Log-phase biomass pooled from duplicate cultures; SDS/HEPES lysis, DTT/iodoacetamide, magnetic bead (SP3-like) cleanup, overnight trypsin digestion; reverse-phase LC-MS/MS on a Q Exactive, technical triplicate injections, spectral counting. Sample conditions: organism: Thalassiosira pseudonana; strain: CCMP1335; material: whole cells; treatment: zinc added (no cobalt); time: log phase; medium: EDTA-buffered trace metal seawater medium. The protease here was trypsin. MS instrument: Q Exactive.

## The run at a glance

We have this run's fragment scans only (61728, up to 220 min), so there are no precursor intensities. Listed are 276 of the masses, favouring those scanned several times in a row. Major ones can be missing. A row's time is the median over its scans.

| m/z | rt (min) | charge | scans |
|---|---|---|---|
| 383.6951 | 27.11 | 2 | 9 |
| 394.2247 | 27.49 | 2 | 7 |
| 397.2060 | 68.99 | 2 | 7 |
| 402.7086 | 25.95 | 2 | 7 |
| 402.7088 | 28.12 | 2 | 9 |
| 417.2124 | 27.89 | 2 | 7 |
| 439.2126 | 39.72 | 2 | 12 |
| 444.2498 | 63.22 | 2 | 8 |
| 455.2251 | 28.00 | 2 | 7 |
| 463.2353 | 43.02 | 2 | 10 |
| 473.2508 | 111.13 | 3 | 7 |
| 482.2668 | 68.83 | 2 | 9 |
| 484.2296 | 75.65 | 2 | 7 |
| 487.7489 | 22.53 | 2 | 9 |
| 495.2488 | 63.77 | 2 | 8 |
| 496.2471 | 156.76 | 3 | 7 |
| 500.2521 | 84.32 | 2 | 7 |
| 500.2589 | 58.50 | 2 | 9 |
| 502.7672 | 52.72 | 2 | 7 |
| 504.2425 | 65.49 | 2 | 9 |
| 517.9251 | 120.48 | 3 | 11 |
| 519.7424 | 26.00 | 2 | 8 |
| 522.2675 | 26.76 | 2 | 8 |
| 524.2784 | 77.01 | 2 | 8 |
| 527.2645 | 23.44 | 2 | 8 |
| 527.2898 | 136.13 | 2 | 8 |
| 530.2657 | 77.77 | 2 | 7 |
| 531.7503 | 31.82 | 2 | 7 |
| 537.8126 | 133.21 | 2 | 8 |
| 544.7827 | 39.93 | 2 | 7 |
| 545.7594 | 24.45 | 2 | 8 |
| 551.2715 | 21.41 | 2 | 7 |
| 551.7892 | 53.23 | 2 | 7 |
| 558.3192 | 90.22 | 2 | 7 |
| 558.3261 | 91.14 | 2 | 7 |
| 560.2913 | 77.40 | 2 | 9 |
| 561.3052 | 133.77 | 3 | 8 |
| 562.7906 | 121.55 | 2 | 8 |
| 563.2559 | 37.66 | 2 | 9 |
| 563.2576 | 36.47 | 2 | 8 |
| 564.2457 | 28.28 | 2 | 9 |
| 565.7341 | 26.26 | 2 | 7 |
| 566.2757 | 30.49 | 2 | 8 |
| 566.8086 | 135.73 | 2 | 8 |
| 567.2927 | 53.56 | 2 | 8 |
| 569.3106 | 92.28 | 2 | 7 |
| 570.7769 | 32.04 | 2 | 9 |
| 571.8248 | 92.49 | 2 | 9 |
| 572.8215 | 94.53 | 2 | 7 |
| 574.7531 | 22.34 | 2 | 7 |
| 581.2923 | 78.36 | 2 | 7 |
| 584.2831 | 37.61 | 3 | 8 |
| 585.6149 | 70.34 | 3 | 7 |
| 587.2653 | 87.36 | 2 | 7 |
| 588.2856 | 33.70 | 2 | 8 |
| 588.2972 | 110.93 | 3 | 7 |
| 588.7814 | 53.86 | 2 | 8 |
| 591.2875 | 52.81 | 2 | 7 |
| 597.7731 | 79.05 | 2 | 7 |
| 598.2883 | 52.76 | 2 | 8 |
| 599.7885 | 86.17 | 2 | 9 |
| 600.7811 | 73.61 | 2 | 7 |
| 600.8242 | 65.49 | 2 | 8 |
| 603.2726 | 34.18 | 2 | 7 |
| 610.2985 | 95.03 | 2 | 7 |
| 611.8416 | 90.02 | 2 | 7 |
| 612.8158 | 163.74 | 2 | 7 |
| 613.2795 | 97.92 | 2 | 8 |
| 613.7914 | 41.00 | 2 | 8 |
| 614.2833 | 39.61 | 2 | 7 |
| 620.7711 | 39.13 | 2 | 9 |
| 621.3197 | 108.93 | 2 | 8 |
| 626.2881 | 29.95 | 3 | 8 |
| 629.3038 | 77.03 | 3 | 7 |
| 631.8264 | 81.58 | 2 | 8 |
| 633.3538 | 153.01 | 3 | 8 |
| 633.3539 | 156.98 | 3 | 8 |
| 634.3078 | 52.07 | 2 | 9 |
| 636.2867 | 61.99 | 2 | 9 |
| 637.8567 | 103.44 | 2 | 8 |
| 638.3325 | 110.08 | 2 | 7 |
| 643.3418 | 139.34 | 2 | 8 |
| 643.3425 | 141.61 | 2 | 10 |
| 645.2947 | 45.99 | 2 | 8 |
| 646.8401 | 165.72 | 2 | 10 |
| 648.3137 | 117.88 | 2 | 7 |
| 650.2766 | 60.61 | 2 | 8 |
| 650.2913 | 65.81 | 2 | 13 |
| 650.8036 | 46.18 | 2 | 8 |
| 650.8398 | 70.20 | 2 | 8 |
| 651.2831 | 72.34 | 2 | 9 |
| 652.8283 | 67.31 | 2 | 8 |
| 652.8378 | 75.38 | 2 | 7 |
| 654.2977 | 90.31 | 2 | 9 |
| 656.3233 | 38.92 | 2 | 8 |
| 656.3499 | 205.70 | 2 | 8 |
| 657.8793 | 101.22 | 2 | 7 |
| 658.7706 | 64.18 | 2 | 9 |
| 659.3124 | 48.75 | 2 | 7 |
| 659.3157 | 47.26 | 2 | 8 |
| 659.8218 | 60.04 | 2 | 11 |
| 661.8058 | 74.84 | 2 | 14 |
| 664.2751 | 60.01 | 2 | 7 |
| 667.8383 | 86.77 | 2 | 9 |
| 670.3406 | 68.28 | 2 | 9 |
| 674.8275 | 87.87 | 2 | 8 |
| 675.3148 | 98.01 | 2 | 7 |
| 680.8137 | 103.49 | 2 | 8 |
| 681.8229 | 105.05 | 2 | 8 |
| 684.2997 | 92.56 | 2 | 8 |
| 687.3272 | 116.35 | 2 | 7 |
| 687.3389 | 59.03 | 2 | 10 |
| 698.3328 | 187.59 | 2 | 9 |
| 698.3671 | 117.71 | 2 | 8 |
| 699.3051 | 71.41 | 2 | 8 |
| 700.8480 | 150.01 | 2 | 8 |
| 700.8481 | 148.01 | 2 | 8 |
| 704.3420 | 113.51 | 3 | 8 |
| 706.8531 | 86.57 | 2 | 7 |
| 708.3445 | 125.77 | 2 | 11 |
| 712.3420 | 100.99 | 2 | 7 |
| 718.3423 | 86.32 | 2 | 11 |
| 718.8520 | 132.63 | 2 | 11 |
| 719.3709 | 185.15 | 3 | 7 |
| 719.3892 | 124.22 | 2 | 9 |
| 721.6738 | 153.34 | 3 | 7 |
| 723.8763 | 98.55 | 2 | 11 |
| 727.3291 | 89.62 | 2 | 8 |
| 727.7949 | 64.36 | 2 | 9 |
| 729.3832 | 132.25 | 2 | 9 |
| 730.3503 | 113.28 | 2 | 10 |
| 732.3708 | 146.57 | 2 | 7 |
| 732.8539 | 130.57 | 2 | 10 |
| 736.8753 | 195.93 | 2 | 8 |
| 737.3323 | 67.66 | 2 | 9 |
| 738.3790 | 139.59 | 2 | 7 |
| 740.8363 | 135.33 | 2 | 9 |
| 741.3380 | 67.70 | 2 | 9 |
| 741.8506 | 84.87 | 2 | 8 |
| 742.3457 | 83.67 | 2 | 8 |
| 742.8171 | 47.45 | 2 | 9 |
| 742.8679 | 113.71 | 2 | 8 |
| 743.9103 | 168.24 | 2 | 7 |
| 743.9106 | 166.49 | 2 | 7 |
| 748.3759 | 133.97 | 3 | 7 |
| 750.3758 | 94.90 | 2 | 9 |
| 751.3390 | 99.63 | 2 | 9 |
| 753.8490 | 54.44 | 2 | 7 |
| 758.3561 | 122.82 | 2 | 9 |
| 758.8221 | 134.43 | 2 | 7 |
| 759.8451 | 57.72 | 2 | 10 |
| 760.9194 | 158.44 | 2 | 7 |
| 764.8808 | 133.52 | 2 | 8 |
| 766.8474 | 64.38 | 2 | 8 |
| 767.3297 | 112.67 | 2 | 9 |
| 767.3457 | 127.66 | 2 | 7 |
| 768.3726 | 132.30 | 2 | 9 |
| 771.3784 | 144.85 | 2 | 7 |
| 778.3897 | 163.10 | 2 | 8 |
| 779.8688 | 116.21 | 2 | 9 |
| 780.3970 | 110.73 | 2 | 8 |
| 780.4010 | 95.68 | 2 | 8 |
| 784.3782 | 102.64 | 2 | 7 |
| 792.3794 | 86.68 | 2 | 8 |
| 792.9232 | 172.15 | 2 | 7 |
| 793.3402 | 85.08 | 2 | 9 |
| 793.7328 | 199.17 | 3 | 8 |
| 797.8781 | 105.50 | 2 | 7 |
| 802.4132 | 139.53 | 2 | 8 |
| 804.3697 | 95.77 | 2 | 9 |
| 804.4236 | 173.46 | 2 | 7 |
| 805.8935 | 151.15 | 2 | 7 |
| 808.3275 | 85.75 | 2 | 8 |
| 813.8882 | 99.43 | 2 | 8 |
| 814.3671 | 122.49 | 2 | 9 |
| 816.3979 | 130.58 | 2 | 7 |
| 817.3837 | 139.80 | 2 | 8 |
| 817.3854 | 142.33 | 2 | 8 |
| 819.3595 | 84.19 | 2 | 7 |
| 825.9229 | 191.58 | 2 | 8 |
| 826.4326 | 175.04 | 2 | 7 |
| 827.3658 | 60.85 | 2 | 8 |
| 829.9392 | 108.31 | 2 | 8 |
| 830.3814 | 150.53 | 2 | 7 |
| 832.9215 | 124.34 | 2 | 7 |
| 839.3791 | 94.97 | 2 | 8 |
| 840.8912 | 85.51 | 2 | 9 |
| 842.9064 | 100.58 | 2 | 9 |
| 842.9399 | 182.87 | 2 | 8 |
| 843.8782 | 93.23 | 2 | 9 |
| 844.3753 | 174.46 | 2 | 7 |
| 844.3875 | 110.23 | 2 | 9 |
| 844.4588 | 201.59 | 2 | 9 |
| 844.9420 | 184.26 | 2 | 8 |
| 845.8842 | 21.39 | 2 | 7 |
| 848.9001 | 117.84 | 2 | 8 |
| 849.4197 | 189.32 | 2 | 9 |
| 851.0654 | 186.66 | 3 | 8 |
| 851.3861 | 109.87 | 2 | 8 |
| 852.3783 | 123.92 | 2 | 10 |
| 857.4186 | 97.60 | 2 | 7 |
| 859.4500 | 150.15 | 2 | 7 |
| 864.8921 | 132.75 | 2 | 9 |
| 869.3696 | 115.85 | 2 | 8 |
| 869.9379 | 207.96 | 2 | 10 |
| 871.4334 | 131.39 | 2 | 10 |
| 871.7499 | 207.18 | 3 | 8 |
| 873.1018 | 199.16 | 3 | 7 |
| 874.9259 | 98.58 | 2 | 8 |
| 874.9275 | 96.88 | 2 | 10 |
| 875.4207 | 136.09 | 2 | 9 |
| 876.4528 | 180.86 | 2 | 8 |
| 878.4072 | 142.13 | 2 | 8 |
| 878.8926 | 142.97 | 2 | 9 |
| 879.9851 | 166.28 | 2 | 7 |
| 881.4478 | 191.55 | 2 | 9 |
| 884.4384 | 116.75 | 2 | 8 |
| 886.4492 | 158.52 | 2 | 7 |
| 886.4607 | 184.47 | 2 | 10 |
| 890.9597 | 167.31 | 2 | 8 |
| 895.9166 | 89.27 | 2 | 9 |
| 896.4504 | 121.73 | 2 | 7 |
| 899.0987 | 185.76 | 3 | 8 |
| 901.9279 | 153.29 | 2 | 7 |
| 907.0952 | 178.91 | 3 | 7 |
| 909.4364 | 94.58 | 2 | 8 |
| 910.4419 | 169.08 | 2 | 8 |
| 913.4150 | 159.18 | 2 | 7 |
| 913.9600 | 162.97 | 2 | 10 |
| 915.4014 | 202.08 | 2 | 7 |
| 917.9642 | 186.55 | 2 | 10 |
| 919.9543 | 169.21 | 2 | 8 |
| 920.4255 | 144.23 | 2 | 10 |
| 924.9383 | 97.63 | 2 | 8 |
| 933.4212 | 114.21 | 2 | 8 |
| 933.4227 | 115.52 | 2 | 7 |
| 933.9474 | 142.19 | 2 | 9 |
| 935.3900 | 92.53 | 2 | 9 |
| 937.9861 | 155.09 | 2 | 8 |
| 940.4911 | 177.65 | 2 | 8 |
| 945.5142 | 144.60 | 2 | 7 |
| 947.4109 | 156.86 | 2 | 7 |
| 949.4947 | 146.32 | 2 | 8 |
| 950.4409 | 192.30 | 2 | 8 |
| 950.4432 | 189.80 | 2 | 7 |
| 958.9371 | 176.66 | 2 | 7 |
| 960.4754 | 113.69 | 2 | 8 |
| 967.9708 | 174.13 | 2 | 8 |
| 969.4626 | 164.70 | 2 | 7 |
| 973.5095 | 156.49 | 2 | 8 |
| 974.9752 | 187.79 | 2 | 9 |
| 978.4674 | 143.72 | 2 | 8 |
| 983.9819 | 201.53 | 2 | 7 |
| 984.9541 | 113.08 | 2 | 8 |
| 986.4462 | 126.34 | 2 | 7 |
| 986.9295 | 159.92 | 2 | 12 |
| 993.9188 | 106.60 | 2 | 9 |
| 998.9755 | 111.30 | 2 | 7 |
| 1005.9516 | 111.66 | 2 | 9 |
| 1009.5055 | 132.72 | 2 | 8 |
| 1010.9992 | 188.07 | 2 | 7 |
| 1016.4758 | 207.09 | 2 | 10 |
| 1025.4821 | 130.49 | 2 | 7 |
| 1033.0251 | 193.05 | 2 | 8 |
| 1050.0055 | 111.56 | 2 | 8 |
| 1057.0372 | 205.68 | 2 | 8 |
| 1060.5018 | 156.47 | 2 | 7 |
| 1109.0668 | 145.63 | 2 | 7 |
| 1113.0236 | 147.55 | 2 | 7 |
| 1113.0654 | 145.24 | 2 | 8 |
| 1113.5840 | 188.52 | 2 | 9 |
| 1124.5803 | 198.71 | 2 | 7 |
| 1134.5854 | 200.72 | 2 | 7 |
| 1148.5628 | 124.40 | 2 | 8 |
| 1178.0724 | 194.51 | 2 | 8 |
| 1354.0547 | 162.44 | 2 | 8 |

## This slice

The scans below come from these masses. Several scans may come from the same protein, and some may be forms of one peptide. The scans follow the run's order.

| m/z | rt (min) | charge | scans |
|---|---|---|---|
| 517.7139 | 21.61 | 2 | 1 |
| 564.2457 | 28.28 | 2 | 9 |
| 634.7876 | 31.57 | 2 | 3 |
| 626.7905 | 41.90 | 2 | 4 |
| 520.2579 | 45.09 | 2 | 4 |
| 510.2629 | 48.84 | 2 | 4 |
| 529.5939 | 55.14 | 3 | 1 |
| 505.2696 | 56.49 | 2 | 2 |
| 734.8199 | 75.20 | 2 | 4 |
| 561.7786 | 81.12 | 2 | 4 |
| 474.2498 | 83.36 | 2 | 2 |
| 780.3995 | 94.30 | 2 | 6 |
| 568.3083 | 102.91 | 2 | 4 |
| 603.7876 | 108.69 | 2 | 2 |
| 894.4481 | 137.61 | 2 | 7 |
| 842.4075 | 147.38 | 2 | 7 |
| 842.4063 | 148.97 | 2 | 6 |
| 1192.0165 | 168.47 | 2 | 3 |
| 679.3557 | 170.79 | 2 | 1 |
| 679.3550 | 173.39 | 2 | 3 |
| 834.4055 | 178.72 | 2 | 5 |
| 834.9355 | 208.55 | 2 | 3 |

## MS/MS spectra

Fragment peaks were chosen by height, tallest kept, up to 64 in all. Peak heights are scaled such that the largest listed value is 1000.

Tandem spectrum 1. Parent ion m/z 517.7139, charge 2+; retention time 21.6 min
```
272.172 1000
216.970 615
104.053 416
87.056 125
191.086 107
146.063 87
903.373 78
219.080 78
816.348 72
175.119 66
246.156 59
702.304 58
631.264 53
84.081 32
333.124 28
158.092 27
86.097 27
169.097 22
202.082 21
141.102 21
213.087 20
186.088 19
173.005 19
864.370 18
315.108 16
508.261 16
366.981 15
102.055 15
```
Possible sequences:
1. MSNADEDPR [confident]
Labelled peaks:
  272.17 y2
  104.05 immonium M
  87.06 immonium N
  191.09 a2
  903.37 y8
  219.08 b2
  816.35 y7
  175.12 y1
  702.30 y6
  631.26 y5
  333.12 b3
  158.09 y1-17
  202.08 internal SN
  213.09 internal DP
  186.09 internal NA
  315.11 b3-18
  102.06 immonium E

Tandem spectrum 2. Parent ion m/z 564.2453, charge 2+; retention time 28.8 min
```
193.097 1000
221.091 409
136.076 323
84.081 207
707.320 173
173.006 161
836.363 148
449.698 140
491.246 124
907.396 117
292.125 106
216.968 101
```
Possible sequences:
1. GYAESEGDATK [fairly confident]
Labelled peaks:
  193.10 a2
  221.09 b2
  136.08 immonium Y
  84.08 immonium K-17
  707.32 y7
  836.36 y8
  491.25 y5
  907.40 y9
  292.13 b3

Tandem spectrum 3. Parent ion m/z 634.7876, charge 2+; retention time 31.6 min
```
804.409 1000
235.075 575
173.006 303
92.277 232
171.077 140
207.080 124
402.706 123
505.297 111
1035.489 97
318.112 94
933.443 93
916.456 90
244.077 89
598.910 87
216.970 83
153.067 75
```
Possible sequences:
1. M(+15.99)STEPSDTASVK [fairly confident]
Labelled peaks:
  804.41 y8
  235.08 b2
  171.08 b2-64
  207.08 a2
  402.71 y8(2+)
  505.30 y5
  318.11 b3-18
  933.44 y9

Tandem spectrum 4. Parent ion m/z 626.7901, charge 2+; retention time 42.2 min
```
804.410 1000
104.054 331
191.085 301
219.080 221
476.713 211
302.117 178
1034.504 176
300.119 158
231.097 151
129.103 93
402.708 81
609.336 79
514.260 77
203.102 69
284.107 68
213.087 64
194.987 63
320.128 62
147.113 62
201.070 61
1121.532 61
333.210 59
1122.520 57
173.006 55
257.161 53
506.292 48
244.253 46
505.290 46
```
Relative to scan 3, this peptide measures about 15.99 Da lighter. Shared peaks include scan 3's y8 and y8(2+). Moved by the same mass: scan 3's b2 to 219.08.
Possible sequences:
1. MSTEPSDTASVK [confident]
Labelled peaks:
  804.41 y8
  104.05 immonium M
  191.09 a2
  219.08 b2
  302.12 b3-18
  1034.50 y10
  300.12 internal PSD
  231.10 internal TE
  129.10 y1-18
  402.71 y8(2+)
  203.10 internal TE-28
  213.09 internal TE-18
  320.13 b3
  147.11 y1
  201.07 b2-18
  1121.53 y11
  333.21 y3

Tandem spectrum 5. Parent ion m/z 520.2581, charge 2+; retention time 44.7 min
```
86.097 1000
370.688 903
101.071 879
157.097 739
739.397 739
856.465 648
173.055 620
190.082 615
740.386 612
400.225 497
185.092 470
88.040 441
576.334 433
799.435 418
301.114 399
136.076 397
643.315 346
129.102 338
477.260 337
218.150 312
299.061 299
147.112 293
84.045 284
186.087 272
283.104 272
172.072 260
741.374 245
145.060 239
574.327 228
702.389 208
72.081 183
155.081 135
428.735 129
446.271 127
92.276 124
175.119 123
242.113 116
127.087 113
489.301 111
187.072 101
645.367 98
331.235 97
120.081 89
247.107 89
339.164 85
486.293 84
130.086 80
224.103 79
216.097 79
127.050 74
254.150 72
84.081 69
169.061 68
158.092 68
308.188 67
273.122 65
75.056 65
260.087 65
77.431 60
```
Possible sequences:
1. DGQYSSAIAK [confident]
Labelled peaks:
  86.10 immonium L/I
  101.07 immonium Q
  739.40 y7
  173.06 b2
  88.04 a1
  576.33 y6
  301.11 b3
  136.08 immonium Y
  129.10 y1-18
  218.15 y2
  147.11 y1
  84.05 immonium Q-17
  283.10 b3-18
  145.06 a2
  489.30 y5
  331.24 y3
  130.09 y1-17
  84.08 immonium K-17
  273.12 a3
Probably co-isolated: SPGPGAQSALR (2+), giving y1 175.12, b2 185.09, b3 242.11, b4 339.16, y4 446.27, y5 574.33, y6 645.37, y7 702.39, y8 799.44, y9 856.47

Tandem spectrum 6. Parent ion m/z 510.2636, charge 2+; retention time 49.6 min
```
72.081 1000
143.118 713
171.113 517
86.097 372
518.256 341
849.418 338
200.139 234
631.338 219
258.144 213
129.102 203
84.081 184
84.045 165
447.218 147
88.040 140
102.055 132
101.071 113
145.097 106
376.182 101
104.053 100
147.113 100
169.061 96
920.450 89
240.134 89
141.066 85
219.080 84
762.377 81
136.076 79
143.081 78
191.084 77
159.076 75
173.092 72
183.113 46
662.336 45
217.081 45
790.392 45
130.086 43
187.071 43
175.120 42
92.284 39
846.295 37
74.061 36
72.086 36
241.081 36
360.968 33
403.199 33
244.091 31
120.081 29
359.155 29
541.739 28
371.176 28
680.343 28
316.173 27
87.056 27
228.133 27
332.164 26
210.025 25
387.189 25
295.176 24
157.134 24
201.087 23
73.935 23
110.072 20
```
Possible sequences:
1. VASMIAANDK [confident]
Labelled peaks:
  72.08 immonium V
  143.12 a2
  171.11 b2
  86.10 immonium L/I
  518.26 y5
  849.42 y8
  631.34 y6
  258.14 b3
  129.10 y1-18
  84.08 immonium K-17
  447.22 y4
  88.04 immonium D
  376.18 y3
  104.05 immonium M
  147.11 y1
  920.45 y9
  240.13 b3-18
  141.07 internal AS-18
  219.08 internal SM
  762.38 y7
  143.08 internal AA
  191.08 internal SM-28
  159.08 internal AS
  130.09 y1-17
  403.20 internal ASMI
  359.16 y3-17
  371.18 b4-18
  316.17 y6(2+)
  87.06 immonium N
  332.16 internal SMI

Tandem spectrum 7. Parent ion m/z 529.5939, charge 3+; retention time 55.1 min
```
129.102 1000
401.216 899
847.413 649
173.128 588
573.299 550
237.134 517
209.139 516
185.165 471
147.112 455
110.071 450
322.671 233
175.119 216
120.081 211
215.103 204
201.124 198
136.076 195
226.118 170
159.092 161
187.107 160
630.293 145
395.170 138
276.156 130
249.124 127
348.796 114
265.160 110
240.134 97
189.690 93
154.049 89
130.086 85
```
Possible sequences:
1. VDLKNEEDDKPER [confident]
Labelled peaks:
  401.22 y3
  322.67 y5(2+)
  175.12 y1
  215.10 b2
  187.11 a2
  630.29 y10(2+)
  265.16 y4(2+)

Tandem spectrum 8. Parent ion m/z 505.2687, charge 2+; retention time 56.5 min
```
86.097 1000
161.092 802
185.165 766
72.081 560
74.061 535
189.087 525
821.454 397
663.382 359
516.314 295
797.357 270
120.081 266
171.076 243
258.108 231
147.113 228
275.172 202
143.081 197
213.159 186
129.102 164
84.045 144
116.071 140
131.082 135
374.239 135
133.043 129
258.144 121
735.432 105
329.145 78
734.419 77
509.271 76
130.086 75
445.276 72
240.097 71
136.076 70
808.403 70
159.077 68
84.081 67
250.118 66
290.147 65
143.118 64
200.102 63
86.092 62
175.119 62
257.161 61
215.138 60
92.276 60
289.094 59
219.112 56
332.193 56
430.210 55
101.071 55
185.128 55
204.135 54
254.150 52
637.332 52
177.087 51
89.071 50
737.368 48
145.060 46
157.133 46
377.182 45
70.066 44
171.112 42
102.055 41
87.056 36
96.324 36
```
Possible sequences:
1. TSSAFAAVQK [confident]
Labelled peaks:
  161.09 a2
  72.08 immonium V
  74.06 a1
  189.09 b2
  821.45 y8
  663.38 y6
  516.31 y5
  120.08 immonium F
  171.08 b2-18
  258.11 b3-18
  147.11 y1
  275.17 y2
  143.08 internal AA
  129.10 y1-18
  84.05 immonium Q-17
  131.08 internal SA-28
  374.24 y3
  258.14 y2-17
  329.15 b4-18
  734.42 y7
  130.09 y1-17
  445.28 y4
  159.08 internal SA
  84.08 immonium K-17
  290.15 internal AFA
  143.12 internal AV-28
  257.16 y2-18
  219.11 internal AF
  332.19 y6(2+)
  101.07 immonium Q
  377.18 internal SAFA
  171.11 internal AV

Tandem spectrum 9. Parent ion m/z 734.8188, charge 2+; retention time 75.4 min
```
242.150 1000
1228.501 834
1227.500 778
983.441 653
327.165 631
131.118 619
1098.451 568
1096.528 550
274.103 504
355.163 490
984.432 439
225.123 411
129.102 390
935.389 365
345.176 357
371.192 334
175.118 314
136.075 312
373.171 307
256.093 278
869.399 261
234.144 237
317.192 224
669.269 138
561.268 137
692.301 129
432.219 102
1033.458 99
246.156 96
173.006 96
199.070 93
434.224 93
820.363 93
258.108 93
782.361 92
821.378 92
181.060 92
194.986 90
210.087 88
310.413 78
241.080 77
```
Possible sequences:
1. IQEYDQMEDAAR [confident]
Labelled peaks:
  242.15 b2
  1228.50 y10 iso1
  1227.50 y10
  1098.45 y9
  225.12 b2-17
  935.39 y8
  371.19 b3
  175.12 y1
  136.08 immonium Y
  317.19 y3
  669.27 y11-18(2+)
  561.27 y5
  692.30 y6
  432.22 y4
  246.16 y2
  820.36 y7
  258.11 internal DAA
Probably co-isolated: ESGVINSSNFAESK (2+), giving y2 234.14, b3 274.10, b4 373.17, y4 434.22, y8 869.40, y9 983.44, y10 1096.53

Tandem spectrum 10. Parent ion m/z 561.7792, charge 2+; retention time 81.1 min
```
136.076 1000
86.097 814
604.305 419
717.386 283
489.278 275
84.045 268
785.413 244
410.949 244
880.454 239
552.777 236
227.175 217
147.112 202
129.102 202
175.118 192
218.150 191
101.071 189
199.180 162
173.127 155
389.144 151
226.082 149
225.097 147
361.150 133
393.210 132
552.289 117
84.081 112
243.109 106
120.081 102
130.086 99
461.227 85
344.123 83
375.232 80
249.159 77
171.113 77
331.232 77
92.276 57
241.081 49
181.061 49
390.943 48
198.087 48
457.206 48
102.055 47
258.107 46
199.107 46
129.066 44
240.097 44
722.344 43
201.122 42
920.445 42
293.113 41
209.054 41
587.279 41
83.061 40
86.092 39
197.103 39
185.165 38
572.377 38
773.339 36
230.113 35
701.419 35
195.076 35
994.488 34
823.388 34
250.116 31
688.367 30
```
Possible sequences:
1. QNYLDNSLR [confident]
Labelled peaks:
  136.08 immonium Y
  86.10 immonium L/I
  604.31 y5
  717.39 y6
  489.28 y4
  84.05 immonium Q-17
  880.45 y7
  552.78 parent-18(2+)
  175.12 y1
  101.07 a1
  173.13 internal SL-28
  389.14 b3-17
  226.08 b2-17
  225.10 b2-18
  243.11 b2
  375.23 y3
  201.12 internal SL
  587.28 y5-17
  994.49 y8

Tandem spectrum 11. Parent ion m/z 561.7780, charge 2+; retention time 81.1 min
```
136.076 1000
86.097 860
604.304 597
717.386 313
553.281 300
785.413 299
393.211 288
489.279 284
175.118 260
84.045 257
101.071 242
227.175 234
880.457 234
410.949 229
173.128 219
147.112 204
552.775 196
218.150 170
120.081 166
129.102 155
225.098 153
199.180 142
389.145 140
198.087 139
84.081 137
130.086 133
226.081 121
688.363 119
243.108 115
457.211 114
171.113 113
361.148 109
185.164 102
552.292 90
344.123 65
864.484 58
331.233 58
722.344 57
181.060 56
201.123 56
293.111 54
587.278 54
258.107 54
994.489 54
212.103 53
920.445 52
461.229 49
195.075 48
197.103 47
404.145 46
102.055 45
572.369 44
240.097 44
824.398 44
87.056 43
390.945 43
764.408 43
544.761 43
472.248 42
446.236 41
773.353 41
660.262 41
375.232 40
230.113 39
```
Same precursor as scan 10 and at about the same time. The peaks in common include that scan's b2, y1, y3, y4, y5, y6, y7 and y8.
Possible sequences:
1. QNYLDNSLR [confident]
Labelled peaks:
  136.08 immonium Y
  86.10 immonium L/I
  604.30 y5
  717.39 y6
  489.28 y4
  175.12 y1
  84.05 immonium Q-17
  101.07 a1
  880.46 y7
  173.13 internal SL-28
  552.78 parent-18(2+)
  225.10 b2-18
  389.15 b3-17
  226.08 b2-17
  243.11 b2
  201.12 internal SL
  587.28 y5-17
  994.49 y8
  87.06 immonium N
  472.25 y4-17
  375.23 y3

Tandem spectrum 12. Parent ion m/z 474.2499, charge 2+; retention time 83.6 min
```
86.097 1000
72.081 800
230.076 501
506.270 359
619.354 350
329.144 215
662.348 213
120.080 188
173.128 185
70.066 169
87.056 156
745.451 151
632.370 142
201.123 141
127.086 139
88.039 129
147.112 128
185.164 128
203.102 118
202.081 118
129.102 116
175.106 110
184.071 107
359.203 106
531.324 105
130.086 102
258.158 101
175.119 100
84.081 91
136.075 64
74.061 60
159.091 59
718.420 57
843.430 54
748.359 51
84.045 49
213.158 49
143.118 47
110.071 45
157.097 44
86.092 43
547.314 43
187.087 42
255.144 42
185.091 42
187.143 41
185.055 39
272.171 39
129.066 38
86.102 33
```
Possible sequences:
1. NDVIFSPR [confident]
Labelled peaks:
  86.10 immonium L/I
  72.08 immonium V
  230.08 b2
  506.27 y4
  619.35 y5
  329.14 b3
  120.08 immonium F
  70.07 immonium P
  87.06 a1
  88.04 immonium D
  185.16 internal VI-28
  202.08 a2
  359.20 y3
  175.12 y1
  718.42 y6
  213.16 internal VI
  157.10 internal SP-28
  255.14 y2-17
  185.09 internal SP
  272.17 y2

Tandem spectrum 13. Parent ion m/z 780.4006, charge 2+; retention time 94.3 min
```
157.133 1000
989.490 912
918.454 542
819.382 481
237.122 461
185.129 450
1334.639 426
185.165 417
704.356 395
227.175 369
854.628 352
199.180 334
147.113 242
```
Possible sequences:
1. ALESGLAVDSGNADLK [fairly confident]
Labelled peaks:
  157.13 a2
  989.49 y10
  918.45 y9
  819.38 y8
  185.13 b2
  704.36 y7
  147.11 y1

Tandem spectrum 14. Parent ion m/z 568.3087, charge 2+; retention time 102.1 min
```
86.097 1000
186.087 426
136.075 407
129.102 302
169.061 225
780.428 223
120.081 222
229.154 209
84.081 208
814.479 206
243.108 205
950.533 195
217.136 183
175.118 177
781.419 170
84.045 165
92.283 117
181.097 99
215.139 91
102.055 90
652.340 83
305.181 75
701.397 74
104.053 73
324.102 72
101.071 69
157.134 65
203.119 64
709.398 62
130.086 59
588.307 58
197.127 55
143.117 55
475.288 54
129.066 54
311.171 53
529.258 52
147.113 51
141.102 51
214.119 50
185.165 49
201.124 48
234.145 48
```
Possible sequences:
1. GQGIASFGLASK [confident]
Labelled peaks:
  86.10 immonium L/I
  186.09 b2
  129.10 y1-18
  169.06 b2-17
  780.43 y8
  120.08 immonium F
  84.08 immonium K-17
  243.11 b3
  950.53 y10
  84.05 immonium Q-17
  305.18 y3
  101.07 immonium Q
  130.09 y1-17
  475.29 y5
  147.11 y1
  234.15 y2

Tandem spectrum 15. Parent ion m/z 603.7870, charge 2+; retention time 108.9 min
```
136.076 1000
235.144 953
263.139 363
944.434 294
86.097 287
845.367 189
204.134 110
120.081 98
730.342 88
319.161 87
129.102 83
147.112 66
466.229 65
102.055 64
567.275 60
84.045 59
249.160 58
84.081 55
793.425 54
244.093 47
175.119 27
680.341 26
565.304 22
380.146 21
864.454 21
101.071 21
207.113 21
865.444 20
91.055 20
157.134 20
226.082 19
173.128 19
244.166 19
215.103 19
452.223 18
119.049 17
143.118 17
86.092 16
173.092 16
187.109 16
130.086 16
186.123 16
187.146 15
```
Possible sequences:
1. YVVDYTFDGK [confident]
Labelled peaks:
  136.08 immonium Y
  235.14 a2
  263.14 b2
  944.43 y8
  845.37 y7
  204.13 y2
  120.08 immonium F
  730.34 y6
  319.16 y3
  129.10 y1-18
  147.11 y1
  466.23 y4
  567.28 y5
  84.08 immonium K-17
  380.15 internal DYT
  215.10 internal VD
  187.11 y2-17
  130.09 y1-17
  186.12 y2-18

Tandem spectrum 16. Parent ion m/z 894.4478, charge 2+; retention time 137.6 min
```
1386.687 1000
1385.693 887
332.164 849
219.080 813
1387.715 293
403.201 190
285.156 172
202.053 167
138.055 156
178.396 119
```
Possible sequences:
1. AM(+15.99)LAPGESITVTSFYGK [tentative]
Labelled peaks:
  1386.69 y13 iso1
  1385.69 y13
  332.16 b3
  219.08 b2
  403.20 b4

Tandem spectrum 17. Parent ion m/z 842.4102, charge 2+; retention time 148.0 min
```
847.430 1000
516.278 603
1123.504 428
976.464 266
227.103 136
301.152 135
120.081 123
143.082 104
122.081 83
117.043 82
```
Possible sequences:
1. GGVSFLM(+15.99)EPFSPANSK [fairly confident]
Labelled peaks:
  847.43 y8
  516.28 y5
  1123.50 y10
  976.46 y9
  227.10 internal EP
  301.15 b4
  120.08 immonium F

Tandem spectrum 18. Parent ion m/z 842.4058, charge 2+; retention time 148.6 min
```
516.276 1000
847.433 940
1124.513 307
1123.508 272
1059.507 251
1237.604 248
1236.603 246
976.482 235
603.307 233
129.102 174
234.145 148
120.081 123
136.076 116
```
The same precursor as scan 17. The peaks in common include that scan's y5, y8, y9 and y10.
Possible sequences:
1. GGVSFLM(+15.99)EPFSPANSK [fairly confident]
Labelled peaks:
  516.28 y5
  847.43 y8
  1124.51 y10 iso1
  1123.51 y10
  1059.51 y10-64
  1237.60 y11 iso1
  1236.60 y11
  976.48 y9
  603.31 y6
  129.10 y1-18
  234.15 y2
  120.08 immonium F

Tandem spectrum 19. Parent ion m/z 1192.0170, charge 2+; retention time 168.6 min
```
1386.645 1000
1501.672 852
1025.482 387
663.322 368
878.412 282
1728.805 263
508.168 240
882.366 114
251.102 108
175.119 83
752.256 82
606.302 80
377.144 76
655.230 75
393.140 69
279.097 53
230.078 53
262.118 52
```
Possible sequences:
1. DYNDFNIDPTYFSQGPGNYR [confident]
Labelled peaks:
  1386.65 y12
  1501.67 y13
  1025.48 y9
  663.32 y6
  878.41 y8
  1728.81 y15
  508.17 b4
  882.37 b7
  251.10 a2
  175.12 y1
  752.26 b6-17
  606.30 y5
  377.14 internal NDF
  655.23 b5
  393.14 b3
  279.10 b2
  230.08 internal ND
  262.12 internal FN

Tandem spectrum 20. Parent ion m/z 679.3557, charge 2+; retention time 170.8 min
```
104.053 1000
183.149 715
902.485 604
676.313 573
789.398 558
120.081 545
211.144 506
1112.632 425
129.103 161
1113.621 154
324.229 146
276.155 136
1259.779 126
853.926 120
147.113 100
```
Possible sequences:
1. GGMPLLLGDLDEK [confident]
Labelled peaks:
  104.05 immonium M
  183.15 internal PL-28
  902.49 y8
  676.31 y6
  789.40 y7
  211.14 internal PL
  1112.63 y10
  129.10 y1-18
  324.23 internal PLL
  276.16 y2
  147.11 y1

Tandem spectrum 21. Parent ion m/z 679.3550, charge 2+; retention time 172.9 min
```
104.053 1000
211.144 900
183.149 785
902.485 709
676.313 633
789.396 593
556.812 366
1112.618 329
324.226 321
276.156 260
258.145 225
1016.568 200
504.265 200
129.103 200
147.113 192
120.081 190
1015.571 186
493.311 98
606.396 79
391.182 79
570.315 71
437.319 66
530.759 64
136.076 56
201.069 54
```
The same precursor as scan 20, but 2 min later. Recurring here: that scan's y1, y2, y6, y7, y8 and y10.
Possible sequences:
1. GGMPLLLGDLDEK [confident]
Labelled peaks:
  104.05 immonium M
  211.14 internal PL
  183.15 internal PL-28
  902.49 y8
  676.31 y6
  789.40 y7
  556.81 y10(2+)
  1112.62 y10
  324.23 internal PLL
  276.16 y2
  258.15 y2-18
  1016.57 y9 iso1
  504.27 y4
  129.10 y1-18
  147.11 y1
  1015.57 y9
  391.18 y3

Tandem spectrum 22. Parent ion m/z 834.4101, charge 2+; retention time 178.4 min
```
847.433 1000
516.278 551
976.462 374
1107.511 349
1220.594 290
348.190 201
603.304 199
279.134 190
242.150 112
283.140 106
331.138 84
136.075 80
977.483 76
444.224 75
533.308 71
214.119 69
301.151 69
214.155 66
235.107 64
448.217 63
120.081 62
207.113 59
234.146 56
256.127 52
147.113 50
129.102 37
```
Relative to scan 18, the neutral mass is about 15.99 Da lighter. Shared peaks include that scan's y2, y5, y6, y8 and y9. Shifted by that mass: that scan's y10 to 1107.51, y11 to 1220.59.
Possible sequences:
1. GGVSFLMEPFSPANSK [confident]
Labelled peaks:
  847.43 y8
  516.28 y5
  976.46 y9
  1107.51 y10
  1220.59 y11
  348.19 y3
  603.30 y6
  283.14 b4-18
  214.12 b3
  301.15 b4
  235.11 internal SF
  448.22 b5
  120.08 immonium F
  207.11 internal SF-28
  234.15 y2
  256.13 internal SPA
  147.11 y1
  129.10 y1-18

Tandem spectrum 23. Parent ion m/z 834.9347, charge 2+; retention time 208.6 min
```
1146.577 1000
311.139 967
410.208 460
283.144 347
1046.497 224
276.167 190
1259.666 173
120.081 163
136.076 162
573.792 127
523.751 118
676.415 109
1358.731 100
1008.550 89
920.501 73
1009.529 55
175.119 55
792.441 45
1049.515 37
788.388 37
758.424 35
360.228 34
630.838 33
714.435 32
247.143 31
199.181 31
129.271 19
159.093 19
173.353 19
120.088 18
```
Possible sequences:
1. YFVLPEEDFAALVR [confident]
Labelled peaks:
  1146.58 y10
  311.14 b2
  410.21 b3
  283.14 a2
  1259.67 y11
  120.08 immonium F
  136.08 immonium Y
  573.79 y10(2+)
  676.42 y6
  1358.73 y12
  175.12 y1
  360.23 internal FVL
  247.14 internal FV

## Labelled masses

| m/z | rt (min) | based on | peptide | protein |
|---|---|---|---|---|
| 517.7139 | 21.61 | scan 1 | MSNADEDPR | Uncharacterized protein (B8C0M3) |
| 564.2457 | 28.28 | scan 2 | GYAESEGDATK | Uncharacterized protein (B8CD32) |
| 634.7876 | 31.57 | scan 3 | M(+15.99)STEPSDTASVK | Uncharacterized protein (B8C0M3) |
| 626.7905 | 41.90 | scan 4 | MSTEPSDTASVK | Uncharacterized protein (B8C0M3) |
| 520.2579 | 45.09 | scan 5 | DGQYSSAIAK | Uncharacterized protein (B8CGE1) |
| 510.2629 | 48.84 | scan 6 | VASMIAANDK | Uncharacterized protein (B8C0M3) |
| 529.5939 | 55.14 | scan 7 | VDLKNEEDDKPER | Uncharacterized protein (B8C0M3) |
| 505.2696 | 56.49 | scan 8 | TSSAFAAVQK | Uncharacterized protein (B8C0M3) |
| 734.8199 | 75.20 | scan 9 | IQEYDQMEDAAR | Uncharacterized protein (B8CGE1) |
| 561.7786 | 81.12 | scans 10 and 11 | QNYLDNSLR | Uncharacterized protein (B8C0M3) |
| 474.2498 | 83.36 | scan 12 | NDVIFSPR | Uncharacterized protein (B8C0M3) |
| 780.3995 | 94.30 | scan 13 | ALESGLAVDSGNADLK | Uncharacterized protein (B8CGE1) |
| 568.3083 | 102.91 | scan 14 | GQGIASFGLASK | Uncharacterized protein (B8C0M3) |
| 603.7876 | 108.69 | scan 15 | YVVDYTFDGK | Uncharacterized protein (B8C0M3) |
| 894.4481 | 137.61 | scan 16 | AM(+15.99)LAPGESITVTSFYGK (uncertain) | Uncharacterized protein (B8C0M3), if the peptide is right |
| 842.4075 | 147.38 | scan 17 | GGVSFLM(+15.99)EPFSPANSK | Uncharacterized protein (B8C0M3) |
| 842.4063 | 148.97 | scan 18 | GGVSFLM(+15.99)EPFSPANSK | Uncharacterized protein (B8C0M3) |
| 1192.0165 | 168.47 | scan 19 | DYNDFNIDPTYFSQGPGNYR | Uncharacterized protein (B8C0M3) |
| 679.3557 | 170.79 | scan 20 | GGMPLLLGDLDEK | Uncharacterized protein (B8C0M3) |
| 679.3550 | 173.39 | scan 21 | GGMPLLLGDLDEK | Uncharacterized protein (B8C0M3) |
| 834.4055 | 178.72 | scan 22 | GGVSFLMEPFSPANSK | Uncharacterized protein (B8C0M3) |
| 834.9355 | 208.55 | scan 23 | YFVLPEEDFAALVR | Uncharacterized protein (B8C0M3) |

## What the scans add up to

- Scans 1, 3, 4, 6, 7, 8, 10, 11, 12, 14, 15, 17, 18, 19, 20, 21, 22 and 23: 13 peptides of Uncharacterized protein (THAPSDRAFT_22483, B8C0M3, Thalassiosira pseudonana). These scans cover residues 270-281, 318-346, 372-385, 446-457, 517-526, 596-617, 620-628, 645-664, 672-679, 718-727 and 832-841 of its 1373 residues. Scan 16 may belong here too.
- Scans 5, 9 and 13: 3 peptides of Uncharacterized protein (THAPSDRAFT_25861, B8CGE1, Thalassiosira pseudonana). These scans cover residues 20-29, 54-65 and 97-112 of its 325 residues.